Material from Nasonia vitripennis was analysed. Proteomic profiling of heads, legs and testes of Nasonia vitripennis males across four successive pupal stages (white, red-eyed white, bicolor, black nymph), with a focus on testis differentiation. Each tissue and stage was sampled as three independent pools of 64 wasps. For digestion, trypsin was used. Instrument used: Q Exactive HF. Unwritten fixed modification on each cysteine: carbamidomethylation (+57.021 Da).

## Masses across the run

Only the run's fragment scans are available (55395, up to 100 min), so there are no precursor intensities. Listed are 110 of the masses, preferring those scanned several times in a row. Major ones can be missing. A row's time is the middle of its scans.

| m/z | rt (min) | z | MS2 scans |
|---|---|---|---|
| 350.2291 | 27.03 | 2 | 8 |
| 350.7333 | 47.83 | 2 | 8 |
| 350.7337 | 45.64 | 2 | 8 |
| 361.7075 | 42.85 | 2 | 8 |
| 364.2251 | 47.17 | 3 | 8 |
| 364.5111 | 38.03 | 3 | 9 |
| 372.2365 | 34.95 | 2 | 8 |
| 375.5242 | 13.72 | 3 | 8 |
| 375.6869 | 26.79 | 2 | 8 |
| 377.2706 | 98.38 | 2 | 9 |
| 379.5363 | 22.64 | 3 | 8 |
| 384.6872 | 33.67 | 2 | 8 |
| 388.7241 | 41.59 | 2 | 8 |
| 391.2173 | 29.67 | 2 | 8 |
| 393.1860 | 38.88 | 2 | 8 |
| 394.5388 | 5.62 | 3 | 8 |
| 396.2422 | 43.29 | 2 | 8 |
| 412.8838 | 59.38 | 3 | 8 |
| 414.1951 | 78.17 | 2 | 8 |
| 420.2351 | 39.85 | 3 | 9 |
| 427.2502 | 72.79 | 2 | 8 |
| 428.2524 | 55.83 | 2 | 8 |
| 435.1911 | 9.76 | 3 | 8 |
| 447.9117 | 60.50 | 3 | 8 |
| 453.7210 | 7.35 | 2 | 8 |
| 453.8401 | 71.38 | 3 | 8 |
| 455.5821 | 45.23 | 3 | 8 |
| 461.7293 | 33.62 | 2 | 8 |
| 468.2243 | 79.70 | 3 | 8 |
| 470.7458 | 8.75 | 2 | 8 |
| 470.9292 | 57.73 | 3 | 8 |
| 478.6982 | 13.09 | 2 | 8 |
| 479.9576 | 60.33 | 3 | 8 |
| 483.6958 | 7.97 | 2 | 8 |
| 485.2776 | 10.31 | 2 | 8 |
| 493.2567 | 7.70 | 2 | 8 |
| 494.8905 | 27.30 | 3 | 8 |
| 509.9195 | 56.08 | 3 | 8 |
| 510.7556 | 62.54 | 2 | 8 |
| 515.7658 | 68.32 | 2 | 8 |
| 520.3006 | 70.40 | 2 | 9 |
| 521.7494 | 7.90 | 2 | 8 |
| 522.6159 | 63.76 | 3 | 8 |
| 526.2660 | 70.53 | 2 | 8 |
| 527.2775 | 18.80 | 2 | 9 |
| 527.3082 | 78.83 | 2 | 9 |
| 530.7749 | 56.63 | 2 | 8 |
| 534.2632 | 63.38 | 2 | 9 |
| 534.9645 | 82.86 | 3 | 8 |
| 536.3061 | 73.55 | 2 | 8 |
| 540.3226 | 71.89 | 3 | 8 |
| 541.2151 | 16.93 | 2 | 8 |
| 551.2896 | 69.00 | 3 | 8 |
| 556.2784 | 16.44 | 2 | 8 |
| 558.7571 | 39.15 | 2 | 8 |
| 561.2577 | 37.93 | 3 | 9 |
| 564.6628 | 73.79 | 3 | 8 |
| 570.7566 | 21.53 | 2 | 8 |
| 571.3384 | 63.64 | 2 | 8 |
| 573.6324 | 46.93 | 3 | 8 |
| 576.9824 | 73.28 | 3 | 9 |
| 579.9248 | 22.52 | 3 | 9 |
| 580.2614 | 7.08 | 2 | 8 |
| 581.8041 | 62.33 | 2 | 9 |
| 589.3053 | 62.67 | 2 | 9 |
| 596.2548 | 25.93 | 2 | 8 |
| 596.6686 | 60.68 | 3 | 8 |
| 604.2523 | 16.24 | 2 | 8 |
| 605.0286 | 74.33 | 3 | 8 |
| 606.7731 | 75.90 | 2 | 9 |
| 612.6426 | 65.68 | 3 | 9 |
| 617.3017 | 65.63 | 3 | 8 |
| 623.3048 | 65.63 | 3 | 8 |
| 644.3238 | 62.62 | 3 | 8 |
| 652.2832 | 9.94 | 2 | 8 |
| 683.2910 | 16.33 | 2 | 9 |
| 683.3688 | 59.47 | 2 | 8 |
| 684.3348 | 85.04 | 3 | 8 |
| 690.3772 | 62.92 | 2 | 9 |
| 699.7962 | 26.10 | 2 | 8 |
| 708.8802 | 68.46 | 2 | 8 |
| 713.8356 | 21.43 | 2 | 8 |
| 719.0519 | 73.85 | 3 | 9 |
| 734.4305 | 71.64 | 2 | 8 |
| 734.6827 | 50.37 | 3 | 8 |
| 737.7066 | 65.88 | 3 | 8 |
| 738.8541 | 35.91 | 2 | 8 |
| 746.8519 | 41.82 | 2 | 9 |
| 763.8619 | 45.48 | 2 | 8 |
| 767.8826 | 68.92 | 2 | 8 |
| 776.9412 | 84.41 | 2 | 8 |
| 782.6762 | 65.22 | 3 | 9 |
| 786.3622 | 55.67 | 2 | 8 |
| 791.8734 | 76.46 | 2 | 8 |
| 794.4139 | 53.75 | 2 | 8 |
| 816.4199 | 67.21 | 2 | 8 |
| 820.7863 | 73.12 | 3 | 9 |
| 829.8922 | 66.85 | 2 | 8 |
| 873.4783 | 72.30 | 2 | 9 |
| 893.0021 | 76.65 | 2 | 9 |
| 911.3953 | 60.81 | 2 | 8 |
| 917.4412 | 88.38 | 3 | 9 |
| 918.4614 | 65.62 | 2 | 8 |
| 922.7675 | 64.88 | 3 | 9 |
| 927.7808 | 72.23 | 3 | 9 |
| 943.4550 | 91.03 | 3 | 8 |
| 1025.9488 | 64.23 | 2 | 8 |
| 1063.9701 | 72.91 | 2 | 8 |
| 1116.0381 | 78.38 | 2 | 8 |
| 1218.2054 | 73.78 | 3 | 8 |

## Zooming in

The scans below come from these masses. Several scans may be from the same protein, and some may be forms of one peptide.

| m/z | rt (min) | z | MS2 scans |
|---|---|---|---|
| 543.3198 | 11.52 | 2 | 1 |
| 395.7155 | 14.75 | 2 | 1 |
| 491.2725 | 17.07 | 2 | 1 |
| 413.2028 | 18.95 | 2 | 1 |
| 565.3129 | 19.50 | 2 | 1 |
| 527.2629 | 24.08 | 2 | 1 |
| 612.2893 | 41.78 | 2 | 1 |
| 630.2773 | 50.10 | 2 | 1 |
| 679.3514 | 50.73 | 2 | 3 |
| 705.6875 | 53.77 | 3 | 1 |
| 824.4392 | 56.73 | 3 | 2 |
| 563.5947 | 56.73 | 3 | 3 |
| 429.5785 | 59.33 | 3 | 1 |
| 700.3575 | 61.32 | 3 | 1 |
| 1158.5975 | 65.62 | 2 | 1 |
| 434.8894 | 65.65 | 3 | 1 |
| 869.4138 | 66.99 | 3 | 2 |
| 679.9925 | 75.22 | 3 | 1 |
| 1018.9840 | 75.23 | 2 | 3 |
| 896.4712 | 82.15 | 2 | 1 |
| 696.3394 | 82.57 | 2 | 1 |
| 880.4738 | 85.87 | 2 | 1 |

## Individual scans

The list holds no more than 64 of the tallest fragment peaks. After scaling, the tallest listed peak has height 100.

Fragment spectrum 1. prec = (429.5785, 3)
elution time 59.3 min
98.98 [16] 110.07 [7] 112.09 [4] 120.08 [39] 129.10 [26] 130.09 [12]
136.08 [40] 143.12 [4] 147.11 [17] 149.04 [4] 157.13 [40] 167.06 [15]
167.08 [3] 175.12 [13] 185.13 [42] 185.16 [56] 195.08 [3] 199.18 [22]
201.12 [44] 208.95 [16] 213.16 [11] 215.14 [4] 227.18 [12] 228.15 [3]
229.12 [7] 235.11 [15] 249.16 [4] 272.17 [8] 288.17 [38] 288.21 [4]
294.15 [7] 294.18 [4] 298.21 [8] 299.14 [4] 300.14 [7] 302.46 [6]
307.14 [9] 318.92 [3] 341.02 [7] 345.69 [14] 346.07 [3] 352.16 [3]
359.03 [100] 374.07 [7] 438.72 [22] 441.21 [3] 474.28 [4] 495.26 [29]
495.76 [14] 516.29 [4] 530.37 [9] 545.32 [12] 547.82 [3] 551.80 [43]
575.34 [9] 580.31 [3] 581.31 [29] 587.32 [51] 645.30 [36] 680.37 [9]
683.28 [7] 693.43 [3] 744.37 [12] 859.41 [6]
Ranked matches: {"IALLADDFRPR": "99%"}
Peak annotations: [(112.09, "imm. R-NH3"), (120.08, "imm. F"), (157.13, "a(2)"), (175.12, "y(1)"), (185.13, "b(2)"), (272.17, "y(2)"), (288.17, "y(4)^2"), (298.21, "b(3)"), (345.69, "y(5)^2"), (438.72, "y(7)^2"), (495.26, "y(8)^2"), (551.80, "y(9)^2"), (575.34, "y(4)"), (587.32, "y(10)^2"), (859.41, "y(7)-NH3")]

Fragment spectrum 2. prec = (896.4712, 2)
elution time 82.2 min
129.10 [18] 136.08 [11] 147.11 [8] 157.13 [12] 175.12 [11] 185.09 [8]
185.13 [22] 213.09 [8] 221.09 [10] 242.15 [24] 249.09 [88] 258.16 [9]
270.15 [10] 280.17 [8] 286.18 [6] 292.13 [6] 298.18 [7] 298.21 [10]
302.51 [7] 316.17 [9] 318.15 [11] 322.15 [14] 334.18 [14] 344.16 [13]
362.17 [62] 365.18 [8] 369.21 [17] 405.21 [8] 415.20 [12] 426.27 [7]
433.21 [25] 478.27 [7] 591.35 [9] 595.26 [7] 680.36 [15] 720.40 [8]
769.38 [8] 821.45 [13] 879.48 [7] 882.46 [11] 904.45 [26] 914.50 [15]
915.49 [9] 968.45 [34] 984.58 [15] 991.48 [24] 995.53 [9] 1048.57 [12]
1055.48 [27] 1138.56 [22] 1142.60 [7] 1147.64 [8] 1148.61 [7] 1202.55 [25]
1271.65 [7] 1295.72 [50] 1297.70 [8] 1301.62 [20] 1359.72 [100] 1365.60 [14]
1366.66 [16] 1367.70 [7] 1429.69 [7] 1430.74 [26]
Ranked matches: {"M[+15.9949]TLAPDVNLTELIM[+15.9949]AK": "90%"}
Peak annotations: [(129.10, "y(1)-H2O"), (147.11, "y(1)"), (157.13, "internal LA-CO"), (185.09, "b(2)-CH4SO"), (185.13, "internal LA"), (213.09, "internal PD"), (221.09, "a(2)"), (249.09, "b(2)"), (286.18, "internal TLA"), (298.18, "b(3)-CH4SO"), (334.18, "a(3)"), (344.16, "b(3)-H2O"), (362.17, "b(3)"), (365.18, "y(3)"), (369.21, "b(4)-CH4SO"), (405.21, "a(4)"), (415.20, "b(4)-H2O"), (433.21, "b(4)"), (478.27, "y(4)"), (591.35, "y(5)"), (680.36, "y(12)^2"), (720.40, "y(6)"), (821.45, "y(7)"), (1048.57, "y(9)"), (1147.64, "y(10)"), (1295.72, "y(12)-CH4SO"), (1359.72, "y(12)")]

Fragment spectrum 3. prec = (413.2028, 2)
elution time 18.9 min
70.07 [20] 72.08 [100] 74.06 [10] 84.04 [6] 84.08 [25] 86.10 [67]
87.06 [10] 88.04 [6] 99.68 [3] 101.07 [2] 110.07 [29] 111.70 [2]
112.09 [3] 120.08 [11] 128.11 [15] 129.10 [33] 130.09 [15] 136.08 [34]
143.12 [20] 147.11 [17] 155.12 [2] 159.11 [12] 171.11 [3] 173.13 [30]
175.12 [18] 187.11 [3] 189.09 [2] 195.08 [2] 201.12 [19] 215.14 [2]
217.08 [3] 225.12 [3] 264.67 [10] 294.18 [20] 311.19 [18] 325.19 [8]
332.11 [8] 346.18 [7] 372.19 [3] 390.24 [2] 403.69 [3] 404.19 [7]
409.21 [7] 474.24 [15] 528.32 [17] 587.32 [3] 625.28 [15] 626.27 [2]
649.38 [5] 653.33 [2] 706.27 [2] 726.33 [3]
Ranked matches: {"VTSEDFK": "80%"}
Peak annotations: [(72.08, "imm. V"), (74.06, "imm. T"), (84.04, "imm. E-H2O"), (84.08, "imm. K-NH3"), (88.04, "imm. D"), (120.08, "imm. F"), (129.10, "y(1)-H2O"), (130.09, "y(1)-NH3"), (147.11, "y(1)"), (173.13, "a(2)"), (201.12, "b(2)"), (294.18, "y(2)"), (332.11, "internal SED"), (409.21, "y(3)"), (625.28, "y(5)"), (726.33, "y(6)")]

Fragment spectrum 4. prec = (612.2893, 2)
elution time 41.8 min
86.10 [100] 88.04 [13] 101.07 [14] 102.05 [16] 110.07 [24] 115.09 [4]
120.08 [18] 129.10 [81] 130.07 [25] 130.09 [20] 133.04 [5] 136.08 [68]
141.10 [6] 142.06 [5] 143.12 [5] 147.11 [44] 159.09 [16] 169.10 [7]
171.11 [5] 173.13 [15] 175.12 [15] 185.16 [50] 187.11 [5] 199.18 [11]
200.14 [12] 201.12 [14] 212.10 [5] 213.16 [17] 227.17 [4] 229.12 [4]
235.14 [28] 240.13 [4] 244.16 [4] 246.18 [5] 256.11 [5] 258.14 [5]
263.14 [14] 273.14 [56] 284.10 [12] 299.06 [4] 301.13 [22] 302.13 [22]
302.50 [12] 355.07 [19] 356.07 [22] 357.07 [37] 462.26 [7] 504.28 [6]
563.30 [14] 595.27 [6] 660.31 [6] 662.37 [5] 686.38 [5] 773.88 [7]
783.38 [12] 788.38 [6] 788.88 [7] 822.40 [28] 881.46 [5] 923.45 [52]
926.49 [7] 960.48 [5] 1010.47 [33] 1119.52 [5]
Ranked matches: {"NWTCVTSVEK": "99%"}
Peak annotations: [(102.05, "imm. E"), (129.10, "y(1)-H2O"), (130.09, "y(1)-NH3"), (133.04, "imm. C(cam)"), (147.11, "y(1)"), (159.09, "imm. W"), (258.14, "y(2)-H2O"), (273.14, "a(2)"), (284.10, "b(2)-NH3"), (301.13, "b(2)"), (462.26, "y(4)"), (563.30, "y(5)"), (662.37, "y(6)"), (822.40, "y(7)"), (923.45, "y(8)")]

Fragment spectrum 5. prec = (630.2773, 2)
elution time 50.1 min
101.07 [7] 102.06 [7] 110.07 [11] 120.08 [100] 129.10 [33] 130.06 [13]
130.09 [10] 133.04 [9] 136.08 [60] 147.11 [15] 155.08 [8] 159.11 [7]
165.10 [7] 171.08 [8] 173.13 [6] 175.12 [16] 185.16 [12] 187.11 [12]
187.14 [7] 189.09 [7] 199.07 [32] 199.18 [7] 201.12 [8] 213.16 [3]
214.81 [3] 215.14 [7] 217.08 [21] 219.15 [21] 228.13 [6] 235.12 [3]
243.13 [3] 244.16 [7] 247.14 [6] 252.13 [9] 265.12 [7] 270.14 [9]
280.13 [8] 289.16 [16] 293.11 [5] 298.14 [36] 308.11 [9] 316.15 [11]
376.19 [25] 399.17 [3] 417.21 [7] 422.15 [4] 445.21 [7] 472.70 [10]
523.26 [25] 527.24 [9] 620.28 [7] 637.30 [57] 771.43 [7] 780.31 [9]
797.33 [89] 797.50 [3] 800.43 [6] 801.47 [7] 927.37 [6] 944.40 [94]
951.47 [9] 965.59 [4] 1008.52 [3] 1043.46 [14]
Ranked matches: {"ESVFCNFSNR": "99%"}
Peak annotations: [(102.06, "a(1)"), (120.08, "imm. F"), (133.04, "imm. C(cam)"), (159.11, "internal SV-CO"), (175.12, "y(1)"), (187.11, "internal SV"), (189.09, "a(2)"), (199.07, "b(2)-H2O"), (217.08, "b(2)"), (219.15, "internal VF-CO"), (247.14, "internal VF"), (289.16, "y(2)"), (298.14, "b(3)-H2O"), (308.11, "internal FC"), (316.15, "b(3)"), (376.19, "y(3)"), (399.17, "y(6)^2"), (422.15, "internal FCN"), (445.21, "b(4)-H2O"), (472.70, "y(7)^2"), (523.26, "y(4)"), (620.28, "y(5)-NH3"), (637.30, "y(5)"), (780.31, "y(6)-NH3"), (797.33, "y(6)"), (927.37, "y(7)-NH3"), (944.40, "y(7)"), (1043.46, "y(8)")]

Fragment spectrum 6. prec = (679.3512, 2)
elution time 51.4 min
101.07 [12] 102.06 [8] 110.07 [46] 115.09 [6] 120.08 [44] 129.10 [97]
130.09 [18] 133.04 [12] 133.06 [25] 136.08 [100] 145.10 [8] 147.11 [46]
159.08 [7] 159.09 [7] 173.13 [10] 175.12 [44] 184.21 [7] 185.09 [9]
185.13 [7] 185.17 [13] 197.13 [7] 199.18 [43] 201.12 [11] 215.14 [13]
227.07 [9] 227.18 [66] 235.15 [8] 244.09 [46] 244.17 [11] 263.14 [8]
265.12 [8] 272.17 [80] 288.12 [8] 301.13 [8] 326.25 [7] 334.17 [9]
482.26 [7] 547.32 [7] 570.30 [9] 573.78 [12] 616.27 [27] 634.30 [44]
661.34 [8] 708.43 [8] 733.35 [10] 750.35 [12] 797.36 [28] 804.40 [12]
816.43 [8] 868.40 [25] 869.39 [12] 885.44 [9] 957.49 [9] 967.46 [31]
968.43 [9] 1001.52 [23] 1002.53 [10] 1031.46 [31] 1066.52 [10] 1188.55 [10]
Ranked matches: {"ILVYAYPSM[+15.9949]QR via the M+1 peak": "98%"}
Peak annotations: [(101.07, "imm. Q"), (136.08, "imm. Y"), (175.12, "y(1)"), (199.18, "a(2)"), (227.18, "b(2)"), (326.25, "b(3)"), (334.17, "internal VYA"), (570.30, "y(5)-CH4SO"), (634.30, "y(5)"), (797.36, "y(6)"), (804.40, "y(7)-CH4SO"), (868.40, "y(7)"), (967.46, "y(8)-CH4SO"), (1031.46, "y(8)")]

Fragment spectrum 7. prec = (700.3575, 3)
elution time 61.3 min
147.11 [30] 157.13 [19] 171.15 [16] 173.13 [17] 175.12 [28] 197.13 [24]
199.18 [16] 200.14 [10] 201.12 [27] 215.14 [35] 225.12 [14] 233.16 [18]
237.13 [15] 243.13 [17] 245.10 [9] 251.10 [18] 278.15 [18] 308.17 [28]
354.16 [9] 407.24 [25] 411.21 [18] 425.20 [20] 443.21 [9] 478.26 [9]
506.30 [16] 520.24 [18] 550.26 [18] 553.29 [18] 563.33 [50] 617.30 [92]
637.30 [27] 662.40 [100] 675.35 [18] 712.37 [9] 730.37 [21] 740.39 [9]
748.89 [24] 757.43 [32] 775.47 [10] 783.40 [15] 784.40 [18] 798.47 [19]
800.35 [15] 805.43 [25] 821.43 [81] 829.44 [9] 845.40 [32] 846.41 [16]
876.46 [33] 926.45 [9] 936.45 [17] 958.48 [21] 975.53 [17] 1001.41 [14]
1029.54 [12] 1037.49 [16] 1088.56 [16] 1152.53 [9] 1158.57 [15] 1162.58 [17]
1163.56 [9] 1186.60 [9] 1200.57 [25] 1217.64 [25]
Ranked matches: {"VHAVVGVLGDDTDPM[+15.9949]VTVMK": "99%"}
Peak annotations: [(147.11, "y(1)"), (237.13, "b(2)"), (278.15, "y(2)"), (308.17, "b(3)"), (407.24, "b(4)"), (411.21, "y(7)^2"), (478.26, "y(4)"), (506.30, "b(5)"), (563.33, "b(6)"), (662.40, "b(7)"), (775.47, "b(8)"), (821.43, "y(7)"), (936.45, "y(8)"), (1037.49, "y(9)"), (1152.53, "y(10)")]

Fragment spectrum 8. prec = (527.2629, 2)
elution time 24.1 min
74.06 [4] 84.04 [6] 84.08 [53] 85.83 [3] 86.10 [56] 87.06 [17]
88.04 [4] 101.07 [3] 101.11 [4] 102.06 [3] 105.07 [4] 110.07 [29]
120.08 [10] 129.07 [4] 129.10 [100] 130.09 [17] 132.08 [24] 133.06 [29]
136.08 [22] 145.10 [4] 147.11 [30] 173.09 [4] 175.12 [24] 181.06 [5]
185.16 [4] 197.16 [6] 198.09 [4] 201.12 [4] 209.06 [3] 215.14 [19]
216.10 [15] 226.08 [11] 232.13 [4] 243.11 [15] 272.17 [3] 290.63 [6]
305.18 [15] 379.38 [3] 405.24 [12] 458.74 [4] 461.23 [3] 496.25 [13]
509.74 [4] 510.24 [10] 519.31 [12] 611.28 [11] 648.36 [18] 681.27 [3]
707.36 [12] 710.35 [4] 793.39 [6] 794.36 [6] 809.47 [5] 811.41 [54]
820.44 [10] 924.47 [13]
Ranked matches: {"NQYETLSAK": "99%"}
Peak annotations: [(74.06, "imm. T"), (84.04, "imm. E-H2O"), (84.08, "imm. K-NH3"), (86.10, "imm. L/I"), (87.06, "a(1)"), (101.07, "imm. Q"), (101.11, "imm. K"), (102.06, "imm. E"), (129.10, "y(1)-H2O"), (130.09, "y(1)-NH3"), (136.08, "imm. Y"), (147.11, "y(1)"), (201.12, "y(2)-NH3"), (226.08, "b(2)-NH3"), (243.11, "b(2)"), (305.18, "y(3)"), (461.23, "y(8)-H2O^2"), (519.31, "y(5)"), (648.36, "y(6)")]

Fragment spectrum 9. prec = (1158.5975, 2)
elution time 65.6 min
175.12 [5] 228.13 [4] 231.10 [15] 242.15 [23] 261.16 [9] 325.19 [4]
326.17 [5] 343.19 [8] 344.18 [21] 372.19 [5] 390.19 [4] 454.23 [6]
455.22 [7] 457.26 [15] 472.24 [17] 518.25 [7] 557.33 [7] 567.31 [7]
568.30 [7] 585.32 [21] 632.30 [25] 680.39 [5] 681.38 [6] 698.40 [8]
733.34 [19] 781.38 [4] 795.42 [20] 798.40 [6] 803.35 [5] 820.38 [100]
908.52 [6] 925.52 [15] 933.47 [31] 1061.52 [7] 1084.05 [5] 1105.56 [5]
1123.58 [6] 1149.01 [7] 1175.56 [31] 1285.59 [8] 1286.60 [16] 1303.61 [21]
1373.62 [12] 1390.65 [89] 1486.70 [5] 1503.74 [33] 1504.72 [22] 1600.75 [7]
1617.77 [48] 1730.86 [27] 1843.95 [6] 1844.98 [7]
Ranked matches: {"LQTELLNLSQNQISTNQENK via the M+1 peak": "98%"}
Peak annotations: [(228.13, "internal LN"), (231.10, "internal TE"), (242.15, "b(2)"), (261.16, "y(2)"), (325.19, "b(3)-H2O"), (326.17, "b(3)-NH3"), (343.19, "b(3)"), (344.18, "internal TEL"), (372.19, "y(3)-H2O"), (390.19, "y(3)"), (454.23, "b(4)-H2O"), (455.22, "b(4)-NH3"), (457.26, "internal TELL"), (472.24, "b(4)"), (518.25, "y(4)"), (557.33, "a(5)"), (567.31, "b(5)-H2O"), (568.30, "b(5)-NH3"), (585.32, "b(5)"), (632.30, "y(5)"), (680.39, "b(6)-H2O"), (681.38, "b(6)-NH3"), (698.40, "b(6)"), (733.34, "y(6)"), (795.42, "b(7)-NH3"), (803.35, "y(7)-NH3"), (820.38, "y(7)"), (908.52, "b(8)-NH3"), (925.52, "b(8)"), (933.47, "y(8)"), (1061.52, "y(9)"), (1123.58, "b(10)-NH3"), (1175.56, "y(10)"), (1285.59, "y(11)-H2O"), (1286.60, "y(11)-NH3"), (1303.61, "y(11)"), (1373.62, "y(12)-NH3"), (1390.65, "y(12)"), (1486.70, "y(13)-NH3"), (1503.74, "y(13)"), (1600.75, "y(14)-NH3"), (1617.77, "y(14)"), (1730.86, "y(15)"), (1843.95, "y(16)")]

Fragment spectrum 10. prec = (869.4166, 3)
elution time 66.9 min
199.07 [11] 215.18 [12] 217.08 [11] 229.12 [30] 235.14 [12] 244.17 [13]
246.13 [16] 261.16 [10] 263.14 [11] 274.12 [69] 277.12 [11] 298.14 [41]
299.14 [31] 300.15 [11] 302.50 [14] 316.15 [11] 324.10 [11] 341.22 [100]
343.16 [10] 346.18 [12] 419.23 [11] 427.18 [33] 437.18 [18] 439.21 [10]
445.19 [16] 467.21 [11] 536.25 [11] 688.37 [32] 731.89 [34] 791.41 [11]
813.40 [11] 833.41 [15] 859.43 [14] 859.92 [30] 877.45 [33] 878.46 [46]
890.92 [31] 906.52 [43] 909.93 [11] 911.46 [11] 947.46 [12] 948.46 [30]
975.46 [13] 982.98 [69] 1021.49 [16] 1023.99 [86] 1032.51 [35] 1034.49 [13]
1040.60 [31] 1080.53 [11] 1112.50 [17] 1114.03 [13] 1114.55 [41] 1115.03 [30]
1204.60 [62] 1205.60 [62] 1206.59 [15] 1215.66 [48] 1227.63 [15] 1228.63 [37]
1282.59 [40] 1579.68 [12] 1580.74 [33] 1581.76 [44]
Ranked matches: {"ESVELPMTHPEYYEEMGIKPPK via the M+2 peak": "90%"}
Peak annotations: [(199.07, "b(2)-H2O"), (217.08, "b(2)"), (244.17, "y(2)"), (298.14, "b(3)-H2O"), (316.15, "b(3)"), (341.22, "y(3)"), (427.18, "b(4)-H2O"), (445.19, "b(4)"), (467.21, "internal PMTH"), (909.93, "y(15)^2"), (975.46, "y(16)^2"), (1023.99, "y(17)^2"), (1080.53, "y(18)^2")]

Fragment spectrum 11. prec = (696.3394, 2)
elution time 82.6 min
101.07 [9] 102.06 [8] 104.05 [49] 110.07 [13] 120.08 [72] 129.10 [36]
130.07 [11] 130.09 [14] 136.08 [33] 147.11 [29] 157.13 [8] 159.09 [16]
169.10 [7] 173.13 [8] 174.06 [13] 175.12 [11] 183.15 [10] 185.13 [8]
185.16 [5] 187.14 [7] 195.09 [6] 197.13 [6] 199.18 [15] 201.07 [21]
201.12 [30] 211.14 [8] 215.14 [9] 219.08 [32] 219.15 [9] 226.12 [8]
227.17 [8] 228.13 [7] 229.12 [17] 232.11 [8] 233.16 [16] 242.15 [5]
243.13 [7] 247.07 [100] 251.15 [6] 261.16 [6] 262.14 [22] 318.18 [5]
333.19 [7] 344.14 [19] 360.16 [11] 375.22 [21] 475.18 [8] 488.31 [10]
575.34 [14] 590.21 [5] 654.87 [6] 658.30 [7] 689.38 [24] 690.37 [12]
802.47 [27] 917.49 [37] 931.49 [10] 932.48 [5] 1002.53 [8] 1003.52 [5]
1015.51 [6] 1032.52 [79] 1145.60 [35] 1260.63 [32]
Ranked matches: {"MDIDDLNSLLDK": "99%"}
Peak annotations: [(104.05, "imm. M"), (129.10, "y(1)-H2O"), (130.09, "y(1)-NH3"), (147.11, "y(1)"), (173.13, "internal SL-CO"), (199.18, "internal LL-CO"), (201.12, "internal SL"), (219.08, "a(2)"), (227.17, "internal LL"), (228.13, "internal LN"), (229.12, "internal DI"), (247.07, "b(2)"), (262.14, "y(2)"), (344.14, "internal DID"), (360.16, "b(3)"), (375.22, "y(3)"), (475.18, "b(4)"), (488.31, "y(4)"), (575.34, "y(5)"), (590.21, "b(5)"), (689.38, "y(6)"), (802.47, "y(7)"), (917.49, "y(8)"), (1015.51, "y(9)-NH3"), (1032.52, "y(9)"), (1145.60, "y(10)"), (1260.63, "y(11)")]

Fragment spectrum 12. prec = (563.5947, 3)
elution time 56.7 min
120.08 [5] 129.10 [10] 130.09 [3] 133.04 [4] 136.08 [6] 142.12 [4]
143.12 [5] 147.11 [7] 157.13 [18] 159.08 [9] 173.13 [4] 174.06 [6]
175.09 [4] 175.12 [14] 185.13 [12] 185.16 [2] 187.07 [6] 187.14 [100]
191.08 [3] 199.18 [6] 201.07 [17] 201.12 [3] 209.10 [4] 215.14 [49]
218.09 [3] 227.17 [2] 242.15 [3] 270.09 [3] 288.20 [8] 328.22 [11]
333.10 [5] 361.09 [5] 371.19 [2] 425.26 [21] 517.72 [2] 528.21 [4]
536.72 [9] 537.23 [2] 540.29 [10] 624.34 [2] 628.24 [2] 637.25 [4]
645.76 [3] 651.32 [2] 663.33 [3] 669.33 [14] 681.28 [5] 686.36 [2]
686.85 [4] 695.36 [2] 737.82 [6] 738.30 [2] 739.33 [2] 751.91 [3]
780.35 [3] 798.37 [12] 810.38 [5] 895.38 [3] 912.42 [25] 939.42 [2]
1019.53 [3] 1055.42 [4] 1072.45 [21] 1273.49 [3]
Ranked matches: unknown

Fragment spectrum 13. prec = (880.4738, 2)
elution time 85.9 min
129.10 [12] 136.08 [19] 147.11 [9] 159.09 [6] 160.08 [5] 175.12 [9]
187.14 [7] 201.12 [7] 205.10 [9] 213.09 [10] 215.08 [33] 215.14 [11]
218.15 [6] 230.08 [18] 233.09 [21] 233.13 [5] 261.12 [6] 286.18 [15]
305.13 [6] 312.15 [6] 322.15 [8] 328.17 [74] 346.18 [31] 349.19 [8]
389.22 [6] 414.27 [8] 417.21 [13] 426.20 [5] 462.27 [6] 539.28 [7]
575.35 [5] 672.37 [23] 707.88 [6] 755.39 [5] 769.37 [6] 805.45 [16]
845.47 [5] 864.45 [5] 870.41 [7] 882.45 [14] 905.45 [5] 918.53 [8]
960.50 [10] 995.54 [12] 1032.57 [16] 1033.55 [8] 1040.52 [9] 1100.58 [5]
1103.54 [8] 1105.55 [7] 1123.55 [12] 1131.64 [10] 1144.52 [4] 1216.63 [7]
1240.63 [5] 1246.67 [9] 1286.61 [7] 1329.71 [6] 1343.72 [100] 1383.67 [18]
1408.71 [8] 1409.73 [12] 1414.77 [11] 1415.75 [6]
Ranked matches: {"MTLAPDVNLTELIMAK": "99%"}
Peak annotations: [(129.10, "y(1)-H2O"), (147.11, "y(1)"), (187.14, "internal TL-CO"), (201.12, "y(2)-NH3"), (205.10, "a(2)"), (213.09, "internal PD"), (215.08, "b(2)-H2O"), (215.14, "internal TL"), (218.15, "y(2)"), (233.09, "b(2)"), (286.18, "internal TLA"), (312.15, "internal PDV"), (328.17, "b(3)-H2O"), (346.18, "b(3)"), (349.19, "y(3)"), (389.22, "a(4)"), (417.21, "b(4)"), (426.20, "internal PDVN"), (462.27, "y(4)"), (539.28, "internal PDVNL"), (575.35, "y(5)"), (672.37, "y(12)^2"), (707.88, "y(13)^2"), (805.45, "y(7)"), (918.53, "y(8)"), (1032.57, "y(9)"), (1131.64, "y(10)"), (1246.67, "y(11)"), (1343.72, "y(12)"), (1414.77, "y(13)")]

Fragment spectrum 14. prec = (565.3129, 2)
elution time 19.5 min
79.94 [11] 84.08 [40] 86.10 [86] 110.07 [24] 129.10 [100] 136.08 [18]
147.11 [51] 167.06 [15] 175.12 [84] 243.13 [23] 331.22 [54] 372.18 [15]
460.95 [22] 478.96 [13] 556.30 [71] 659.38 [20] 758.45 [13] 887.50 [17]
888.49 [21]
Ranked matches: {"LEEVGKEVAR": "80%"}
Peak annotations: [(84.08, "imm. K-NH3"), (86.10, "imm. L/I"), (175.12, "y(1)"), (243.13, "b(2)"), (372.18, "b(3)"), (659.38, "y(6)"), (758.45, "y(7)"), (887.50, "y(8)")]

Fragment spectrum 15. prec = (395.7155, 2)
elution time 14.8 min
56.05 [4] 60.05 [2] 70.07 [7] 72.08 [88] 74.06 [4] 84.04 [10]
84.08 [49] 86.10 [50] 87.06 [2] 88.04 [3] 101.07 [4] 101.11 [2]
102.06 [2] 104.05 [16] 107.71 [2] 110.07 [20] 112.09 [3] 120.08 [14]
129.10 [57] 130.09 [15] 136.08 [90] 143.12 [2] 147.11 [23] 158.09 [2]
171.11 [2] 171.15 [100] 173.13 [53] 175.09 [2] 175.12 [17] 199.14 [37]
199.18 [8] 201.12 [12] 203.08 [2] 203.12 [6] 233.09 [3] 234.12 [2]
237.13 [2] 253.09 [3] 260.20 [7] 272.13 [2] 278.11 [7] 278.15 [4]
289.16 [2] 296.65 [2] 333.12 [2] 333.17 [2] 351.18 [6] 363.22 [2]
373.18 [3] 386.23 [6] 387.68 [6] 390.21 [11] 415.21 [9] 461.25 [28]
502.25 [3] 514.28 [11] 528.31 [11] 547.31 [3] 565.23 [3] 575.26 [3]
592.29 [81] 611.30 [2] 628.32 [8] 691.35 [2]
Ranked matches: {"VVMATNR": "99%"}
Peak annotations: [(72.08, "imm. V"), (74.06, "imm. T"), (87.06, "imm. N"), (104.05, "imm. M"), (112.09, "imm. R-NH3"), (158.09, "y(1)-NH3"), (171.15, "a(2)"), (175.09, "internal MA-CO"), (175.12, "y(1)"), (199.14, "b(2)"), (203.08, "internal MA"), (272.13, "y(2)-NH3"), (289.16, "y(2)"), (296.65, "y(5)^2"), (373.18, "y(3)-NH3"), (390.21, "y(3)"), (461.25, "y(4)"), (575.26, "y(5)-NH3"), (592.29, "y(5)"), (691.35, "y(6)")]

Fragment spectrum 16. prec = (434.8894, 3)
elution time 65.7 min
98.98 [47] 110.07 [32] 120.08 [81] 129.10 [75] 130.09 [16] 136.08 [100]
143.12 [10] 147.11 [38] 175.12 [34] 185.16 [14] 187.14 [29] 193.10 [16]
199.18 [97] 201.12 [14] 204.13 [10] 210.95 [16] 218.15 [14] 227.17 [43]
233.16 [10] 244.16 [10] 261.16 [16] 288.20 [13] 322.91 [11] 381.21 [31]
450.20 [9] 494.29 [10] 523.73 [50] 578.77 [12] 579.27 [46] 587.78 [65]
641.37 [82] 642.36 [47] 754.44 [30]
Ranked matches: no reliable match

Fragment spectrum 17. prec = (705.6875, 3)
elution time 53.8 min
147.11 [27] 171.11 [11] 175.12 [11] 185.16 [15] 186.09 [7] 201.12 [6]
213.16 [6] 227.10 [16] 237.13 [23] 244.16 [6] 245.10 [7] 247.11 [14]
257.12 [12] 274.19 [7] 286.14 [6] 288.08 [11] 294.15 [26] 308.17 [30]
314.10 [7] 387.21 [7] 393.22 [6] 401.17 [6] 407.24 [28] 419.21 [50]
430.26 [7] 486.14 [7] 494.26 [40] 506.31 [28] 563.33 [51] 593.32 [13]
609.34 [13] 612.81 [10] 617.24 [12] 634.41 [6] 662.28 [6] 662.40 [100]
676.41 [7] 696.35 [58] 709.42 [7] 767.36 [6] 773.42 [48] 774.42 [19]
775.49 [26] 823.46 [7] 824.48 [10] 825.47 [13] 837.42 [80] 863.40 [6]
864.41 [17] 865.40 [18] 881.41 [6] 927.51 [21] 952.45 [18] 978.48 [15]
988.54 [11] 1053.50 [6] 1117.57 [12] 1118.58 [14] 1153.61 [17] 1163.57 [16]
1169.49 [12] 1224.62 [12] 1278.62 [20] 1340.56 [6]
Compared with scan 7, this peptide measures about 15.99 Da heavier. The peaks in common include scan 7's b(2), b(3), b(4), b(5), b(6), b(7), b(8) and y(1). Moved by the same mass, divided by the ion's charge: that scan's y(2) to 294.15, y(4) to 494.26, y(7) to 837.42, y(7)^2 to 419.21, y(8) to 952.45.
Ranked matches: {"VHAVVGVLGDDTDPM[+15.9949]VTVM[+15.9949]K": "99%"}
Peak annotations: [(147.11, "y(1)"), (171.11, "internal AV"), (185.16, "internal VL-CO"), (201.12, "internal VT"), (213.16, "internal VL"), (237.13, "b(2)"), (245.10, "internal PM[+15.9949]"), (286.14, "internal LGD"), (288.08, "internal GDD"), (294.15, "y(2)"), (308.17, "b(3)"), (387.21, "y(7)-CH4SO^2"), (393.22, "y(3)"), (401.17, "internal LGDD"), (407.24, "b(4)"), (419.21, "y(7)^2"), (430.26, "y(4)-CH4SO"), (494.26, "y(4)"), (506.31, "b(5)"), (563.33, "b(6)"), (593.32, "y(5)"), (634.41, "a(7)"), (662.28, "y(12)-NH3^2"), (662.40, "b(7)"), (773.42, "y(7)-CH4SO"), (775.49, "b(8)"), (837.42, "y(7)"), (952.45, "y(8)"), (1053.50, "y(9)"), (1278.62, "b(13)"), (1340.56, "y(12)")]

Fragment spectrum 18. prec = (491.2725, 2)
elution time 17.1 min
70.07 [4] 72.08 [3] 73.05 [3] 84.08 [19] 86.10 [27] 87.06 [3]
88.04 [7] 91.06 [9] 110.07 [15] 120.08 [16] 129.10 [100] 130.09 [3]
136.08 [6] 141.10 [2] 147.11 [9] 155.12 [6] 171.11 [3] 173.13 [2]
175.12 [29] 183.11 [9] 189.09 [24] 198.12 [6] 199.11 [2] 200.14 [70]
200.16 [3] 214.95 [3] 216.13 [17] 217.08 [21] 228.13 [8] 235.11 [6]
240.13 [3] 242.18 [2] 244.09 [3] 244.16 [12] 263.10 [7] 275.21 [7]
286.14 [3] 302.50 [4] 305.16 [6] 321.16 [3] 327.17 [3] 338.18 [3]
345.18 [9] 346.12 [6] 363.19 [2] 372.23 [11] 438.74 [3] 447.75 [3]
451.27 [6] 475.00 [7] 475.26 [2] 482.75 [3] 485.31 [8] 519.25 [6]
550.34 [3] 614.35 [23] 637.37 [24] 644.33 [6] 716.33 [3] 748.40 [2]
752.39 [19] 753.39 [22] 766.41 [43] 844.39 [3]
Ranked matches: {"SKESVLYR": "99%"}
Peak annotations: [(72.08, "imm. V"), (84.08, "imm. K-NH3"), (86.10, "imm. L/I"), (136.08, "imm. Y"), (175.12, "y(1)"), (198.12, "b(2)-H2O"), (199.11, "b(2)-NH3"), (216.13, "b(2)"), (321.16, "y(2)-NH3"), (327.17, "b(3)-H2O"), (338.18, "y(2)"), (345.18, "b(3)"), (447.75, "y(7)^2"), (451.27, "y(3)"), (550.34, "y(4)"), (637.37, "y(5)"), (748.40, "y(6)-H2O"), (766.41, "y(6)")]

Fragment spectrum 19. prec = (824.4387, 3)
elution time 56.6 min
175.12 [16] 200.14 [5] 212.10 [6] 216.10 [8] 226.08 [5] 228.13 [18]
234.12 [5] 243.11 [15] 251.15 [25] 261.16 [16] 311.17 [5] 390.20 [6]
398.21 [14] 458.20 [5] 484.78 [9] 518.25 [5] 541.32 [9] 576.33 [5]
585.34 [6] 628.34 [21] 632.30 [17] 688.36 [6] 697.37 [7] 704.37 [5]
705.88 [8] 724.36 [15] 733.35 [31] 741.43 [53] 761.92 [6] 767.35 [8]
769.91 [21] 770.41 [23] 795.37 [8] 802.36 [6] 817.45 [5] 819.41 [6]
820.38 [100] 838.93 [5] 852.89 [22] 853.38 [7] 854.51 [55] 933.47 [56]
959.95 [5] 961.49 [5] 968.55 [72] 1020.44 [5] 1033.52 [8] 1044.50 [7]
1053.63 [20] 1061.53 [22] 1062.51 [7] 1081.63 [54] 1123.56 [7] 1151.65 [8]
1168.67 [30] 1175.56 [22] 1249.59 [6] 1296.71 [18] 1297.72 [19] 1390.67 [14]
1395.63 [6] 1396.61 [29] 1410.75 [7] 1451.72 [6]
Ranked matches: {"RLQTELLNLSQNQISTNQENK": "90%"}
Peak annotations: [(200.14, "internal LN-CO"), (216.10, "internal SQ"), (228.13, "internal LN"), (243.11, "internal QN"), (261.16, "y(2)"), (390.20, "y(3)"), (458.20, "internal SQNQ"), (484.78, "b(8)^2"), (518.25, "y(4)"), (541.32, "b(9)^2"), (576.33, "b(10)-NH3^2"), (628.34, "b(5)"), (632.30, "y(5)"), (697.37, "b(12)-NH3^2"), (705.88, "b(12)^2"), (733.35, "y(6)"), (741.43, "b(6)"), (769.91, "b(13)^2"), (770.41, "b(13)^2 M+1"), (802.36, "y(7)-H2O"), (817.45, "b(14)-H2O^2"), (820.38, "y(7)"), (854.51, "b(7)"), (933.47, "y(8)"), (968.55, "b(8)"), (1044.50, "y(9)-NH3"), (1053.63, "a(9)"), (1061.53, "y(9)"), (1081.63, "b(9)"), (1151.65, "b(10)-NH3"), (1168.67, "b(10)"), (1175.56, "y(10)"), (1296.71, "b(11)"), (1297.72, "b(11) M+1"), (1390.67, "y(12)"), (1410.75, "b(12)")]

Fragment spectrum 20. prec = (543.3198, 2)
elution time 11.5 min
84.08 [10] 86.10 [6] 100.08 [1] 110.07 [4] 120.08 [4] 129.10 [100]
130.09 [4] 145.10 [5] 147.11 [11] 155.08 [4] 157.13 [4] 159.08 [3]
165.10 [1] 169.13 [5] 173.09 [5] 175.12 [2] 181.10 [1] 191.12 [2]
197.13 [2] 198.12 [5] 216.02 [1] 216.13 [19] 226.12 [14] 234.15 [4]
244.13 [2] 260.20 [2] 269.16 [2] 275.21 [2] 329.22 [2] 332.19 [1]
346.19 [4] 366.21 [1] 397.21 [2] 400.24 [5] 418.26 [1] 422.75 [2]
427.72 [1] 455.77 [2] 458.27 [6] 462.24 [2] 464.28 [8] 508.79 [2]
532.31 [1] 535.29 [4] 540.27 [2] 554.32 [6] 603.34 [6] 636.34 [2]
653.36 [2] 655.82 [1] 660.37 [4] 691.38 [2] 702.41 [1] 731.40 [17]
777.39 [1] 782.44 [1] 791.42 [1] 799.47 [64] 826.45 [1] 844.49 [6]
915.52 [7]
Ranked matches: {"ASKPVANSALK": "99%"}
Peak annotations: [(84.08, "imm. K-NH3"), (86.10, "imm. L/I"), (129.10, "y(1)-H2O"), (130.09, "y(1)-NH3"), (147.11, "y(1)"), (159.08, "b(2)"), (260.20, "y(2)"), (269.16, "b(3)-H2O"), (366.21, "b(4)-H2O"), (400.24, "y(8)^2"), (418.26, "y(4)"), (455.77, "y(9)-NH3^2"), (464.28, "y(9)^2"), (532.31, "y(5)"), (540.27, "internal PVANSA"), (554.32, "b(6)"), (603.34, "y(6)"), (702.41, "y(7)"), (782.44, "y(8)-NH3"), (799.47, "y(8)"), (826.45, "b(9)")]
Apparently also in the isolation window: ATAIANAAEKK, 2+, precursor 544.31. Ions: b(2) 173.09, b(3) 244.13, y(2) 275.21, y(6) 660.37, y(7) 731.40, y(8) 844.49, y(9) 915.52

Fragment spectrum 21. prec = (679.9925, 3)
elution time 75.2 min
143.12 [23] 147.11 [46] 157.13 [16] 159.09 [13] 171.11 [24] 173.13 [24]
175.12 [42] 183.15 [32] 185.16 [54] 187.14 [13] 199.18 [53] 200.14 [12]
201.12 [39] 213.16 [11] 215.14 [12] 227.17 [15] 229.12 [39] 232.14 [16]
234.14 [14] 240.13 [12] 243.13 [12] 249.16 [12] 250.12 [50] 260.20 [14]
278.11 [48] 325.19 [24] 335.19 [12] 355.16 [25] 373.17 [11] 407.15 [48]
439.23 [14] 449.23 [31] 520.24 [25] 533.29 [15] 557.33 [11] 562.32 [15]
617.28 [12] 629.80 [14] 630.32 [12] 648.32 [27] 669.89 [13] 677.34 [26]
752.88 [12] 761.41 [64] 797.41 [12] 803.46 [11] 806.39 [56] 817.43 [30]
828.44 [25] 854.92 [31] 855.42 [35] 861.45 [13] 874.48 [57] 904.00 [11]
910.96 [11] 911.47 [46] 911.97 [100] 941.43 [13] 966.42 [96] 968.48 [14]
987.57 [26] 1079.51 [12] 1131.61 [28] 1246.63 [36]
Ranked matches: {"NYELPINNLCEDINTSK via the M+1 peak": "98%"}
Peak annotations: [(147.11, "y(1)"), (234.14, "y(2)"), (250.12, "a(2)"), (278.11, "b(2)"), (325.19, "internal PIN"), (335.19, "y(3)"), (407.15, "b(3)"), (439.23, "internal PINN"), (449.23, "y(4)"), (520.24, "b(4)"), (562.32, "y(5)"), (617.28, "b(5)"), (677.34, "y(6)"), (806.39, "y(7)"), (941.43, "b(8)-NH3"), (966.42, "y(8)"), (1079.51, "y(9)")]

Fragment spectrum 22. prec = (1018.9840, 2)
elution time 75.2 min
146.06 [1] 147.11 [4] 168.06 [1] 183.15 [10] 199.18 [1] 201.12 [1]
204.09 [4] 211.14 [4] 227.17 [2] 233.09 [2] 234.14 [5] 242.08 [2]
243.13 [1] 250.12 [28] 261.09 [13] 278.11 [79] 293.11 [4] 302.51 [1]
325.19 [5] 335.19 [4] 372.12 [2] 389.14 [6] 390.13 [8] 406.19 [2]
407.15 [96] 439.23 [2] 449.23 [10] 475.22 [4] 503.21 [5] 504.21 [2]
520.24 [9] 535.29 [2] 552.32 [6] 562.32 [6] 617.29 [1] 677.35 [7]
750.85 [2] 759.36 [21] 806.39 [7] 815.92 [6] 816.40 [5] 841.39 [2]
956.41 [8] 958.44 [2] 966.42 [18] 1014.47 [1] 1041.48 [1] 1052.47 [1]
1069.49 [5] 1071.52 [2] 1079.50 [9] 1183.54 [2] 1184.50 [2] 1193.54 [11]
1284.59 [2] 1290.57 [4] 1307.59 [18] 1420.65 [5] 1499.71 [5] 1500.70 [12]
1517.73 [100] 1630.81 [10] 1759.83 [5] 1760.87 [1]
Ranked matches: {"NYELPINNLCEDINTSK": "99%"}
Peak annotations: [(147.11, "y(1)"), (183.15, "internal LP-CO"), (211.14, "internal LP"), (234.14, "y(2)"), (243.13, "internal EL"), (250.12, "a(2)"), (261.09, "b(2)-NH3"), (278.11, "b(2)"), (293.11, "internal YE"), (325.19, "internal PIN"), (335.19, "y(3)"), (389.14, "b(3)-H2O"), (390.13, "b(3)-NH3"), (406.19, "internal YEL"), (407.15, "b(3)"), (439.23, "internal PINN"), (449.23, "y(4)"), (503.21, "b(4)-NH3"), (520.24, "b(4)"), (552.32, "internal PINNL"), (562.32, "y(5)"), (617.29, "b(5)"), (677.35, "y(6)"), (750.85, "y(13)-NH3^2"), (759.36, "y(13)^2"), (806.39, "y(7)"), (966.42, "y(8)"), (1079.50, "y(9)"), (1193.54, "y(10)"), (1290.57, "y(11)-NH3"), (1307.59, "y(11)"), (1499.71, "y(13)-H2O"), (1500.70, "y(13)-NH3"), (1517.73, "y(13)"), (1630.81, "y(14)"), (1759.83, "y(15)")]

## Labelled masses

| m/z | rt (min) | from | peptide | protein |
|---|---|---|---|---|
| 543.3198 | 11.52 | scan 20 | ASKPVANSALK | Calcyclin-binding protein (A0A7M7HEU3) |
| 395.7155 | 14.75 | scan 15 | VVMATNR | AAA+ ATPase domain-containing protein (A0A7M7LJG5) |
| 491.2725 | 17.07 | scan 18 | SKESVLYR | AAA+ ATPase domain-containing protein (A0A7M7LJG5) |
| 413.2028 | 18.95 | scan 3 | VTSEDFK (uncertain) | AAA+ ATPase domain-containing protein (A0A7M7LJG5), if the peptide is right |
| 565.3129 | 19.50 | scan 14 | LEEVGKEVAR (uncertain) | Cilia- and flagella-associated protein 43 (A0A7M7H523), if the peptide is right |
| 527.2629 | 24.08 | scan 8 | NQYETLSAK | Cilia- and flagella-associated protein 43 (A0A7M7H523) |
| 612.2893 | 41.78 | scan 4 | NWTCVTSVEK | Calcyclin-binding protein (A0A7M7HEU3) |
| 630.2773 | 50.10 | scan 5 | ESVFCNFSNR | Calcyclin-binding protein (A0A7M7HEU3) |
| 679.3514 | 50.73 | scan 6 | ILVYAYPSM[+15.9949]QR via the M+1 peak | Cilia- and flagella-associated protein 43 (A0A7M7H523) |
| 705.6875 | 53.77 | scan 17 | VHAVVGVLGDDTDPM[+15.9949]VTVM[+15.9949]K | AAA+ ATPase domain-containing protein (A0A7M7LJG5) |
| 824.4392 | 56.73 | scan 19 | RLQTELLNLSQNQISTNQENK | Calcyclin-binding protein (A0A7M7HEU3) |
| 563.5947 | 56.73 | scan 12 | unknown | - |
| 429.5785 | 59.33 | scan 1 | IALLADDFRPR | Cilia- and flagella-associated protein 43 (A0A7M7H523) |
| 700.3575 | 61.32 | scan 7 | VHAVVGVLGDDTDPM[+15.9949]VTVMK | AAA+ ATPase domain-containing protein (A0A7M7LJG5) |
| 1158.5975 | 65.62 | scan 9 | LQTELLNLSQNQISTNQENK via the M+1 peak | Calcyclin-binding protein (A0A7M7HEU3) |
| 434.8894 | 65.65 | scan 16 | unknown | - |
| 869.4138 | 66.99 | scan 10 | ESVELPMTHPEYYEEMGIKPPK via the M+2 peak | AAA+ ATPase domain-containing protein (A0A7M7LJG5) |
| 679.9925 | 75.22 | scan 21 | NYELPINNLCEDINTSK via the M+1 peak | Calcyclin-binding protein (A0A7M7HEU3) |
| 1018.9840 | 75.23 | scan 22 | NYELPINNLCEDINTSK | Calcyclin-binding protein (A0A7M7HEU3) |
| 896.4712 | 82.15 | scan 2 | M[+15.9949]TLAPDVNLTELIM[+15.9949]AK | AAA+ ATPase domain-containing protein (A0A7M7LJG5) |
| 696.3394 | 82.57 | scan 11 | MDIDDLNSLLDK | Calcyclin-binding protein (A0A7M7HEU3) |
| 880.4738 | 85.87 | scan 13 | MTLAPDVNLTELIMAK | AAA+ ATPase domain-containing protein (A0A7M7LJG5) |

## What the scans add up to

- Scans 1, 6 and 8: 3 peptides of Cilia- and flagella-associated protein 43 (A0A7M7H523). These scans cover residues 89-99, 1063-1073 and 1232-1240 of its 1634 residues. Scan 14 may belong here too.
- Scans 2, 7, 10, 13, 15, 17 and 18: 5 peptides of AAA+ ATPase domain-containing protein (A0A7M7LJG5). These scans cover residues 156-175, 199-220, 327-333, 372-387 and 422-429 of its 440 residues. Scan 3 may belong here too.
- Scans 4, 5, 9, 11, 19, 20, 21 and 22: 7 peptides of Calcyclin-binding protein (103317197, A0A7M7HEU3). These scans cover residues 10-21, 37-68, 101-110, 123-139 and 160-169 of its 229 residues.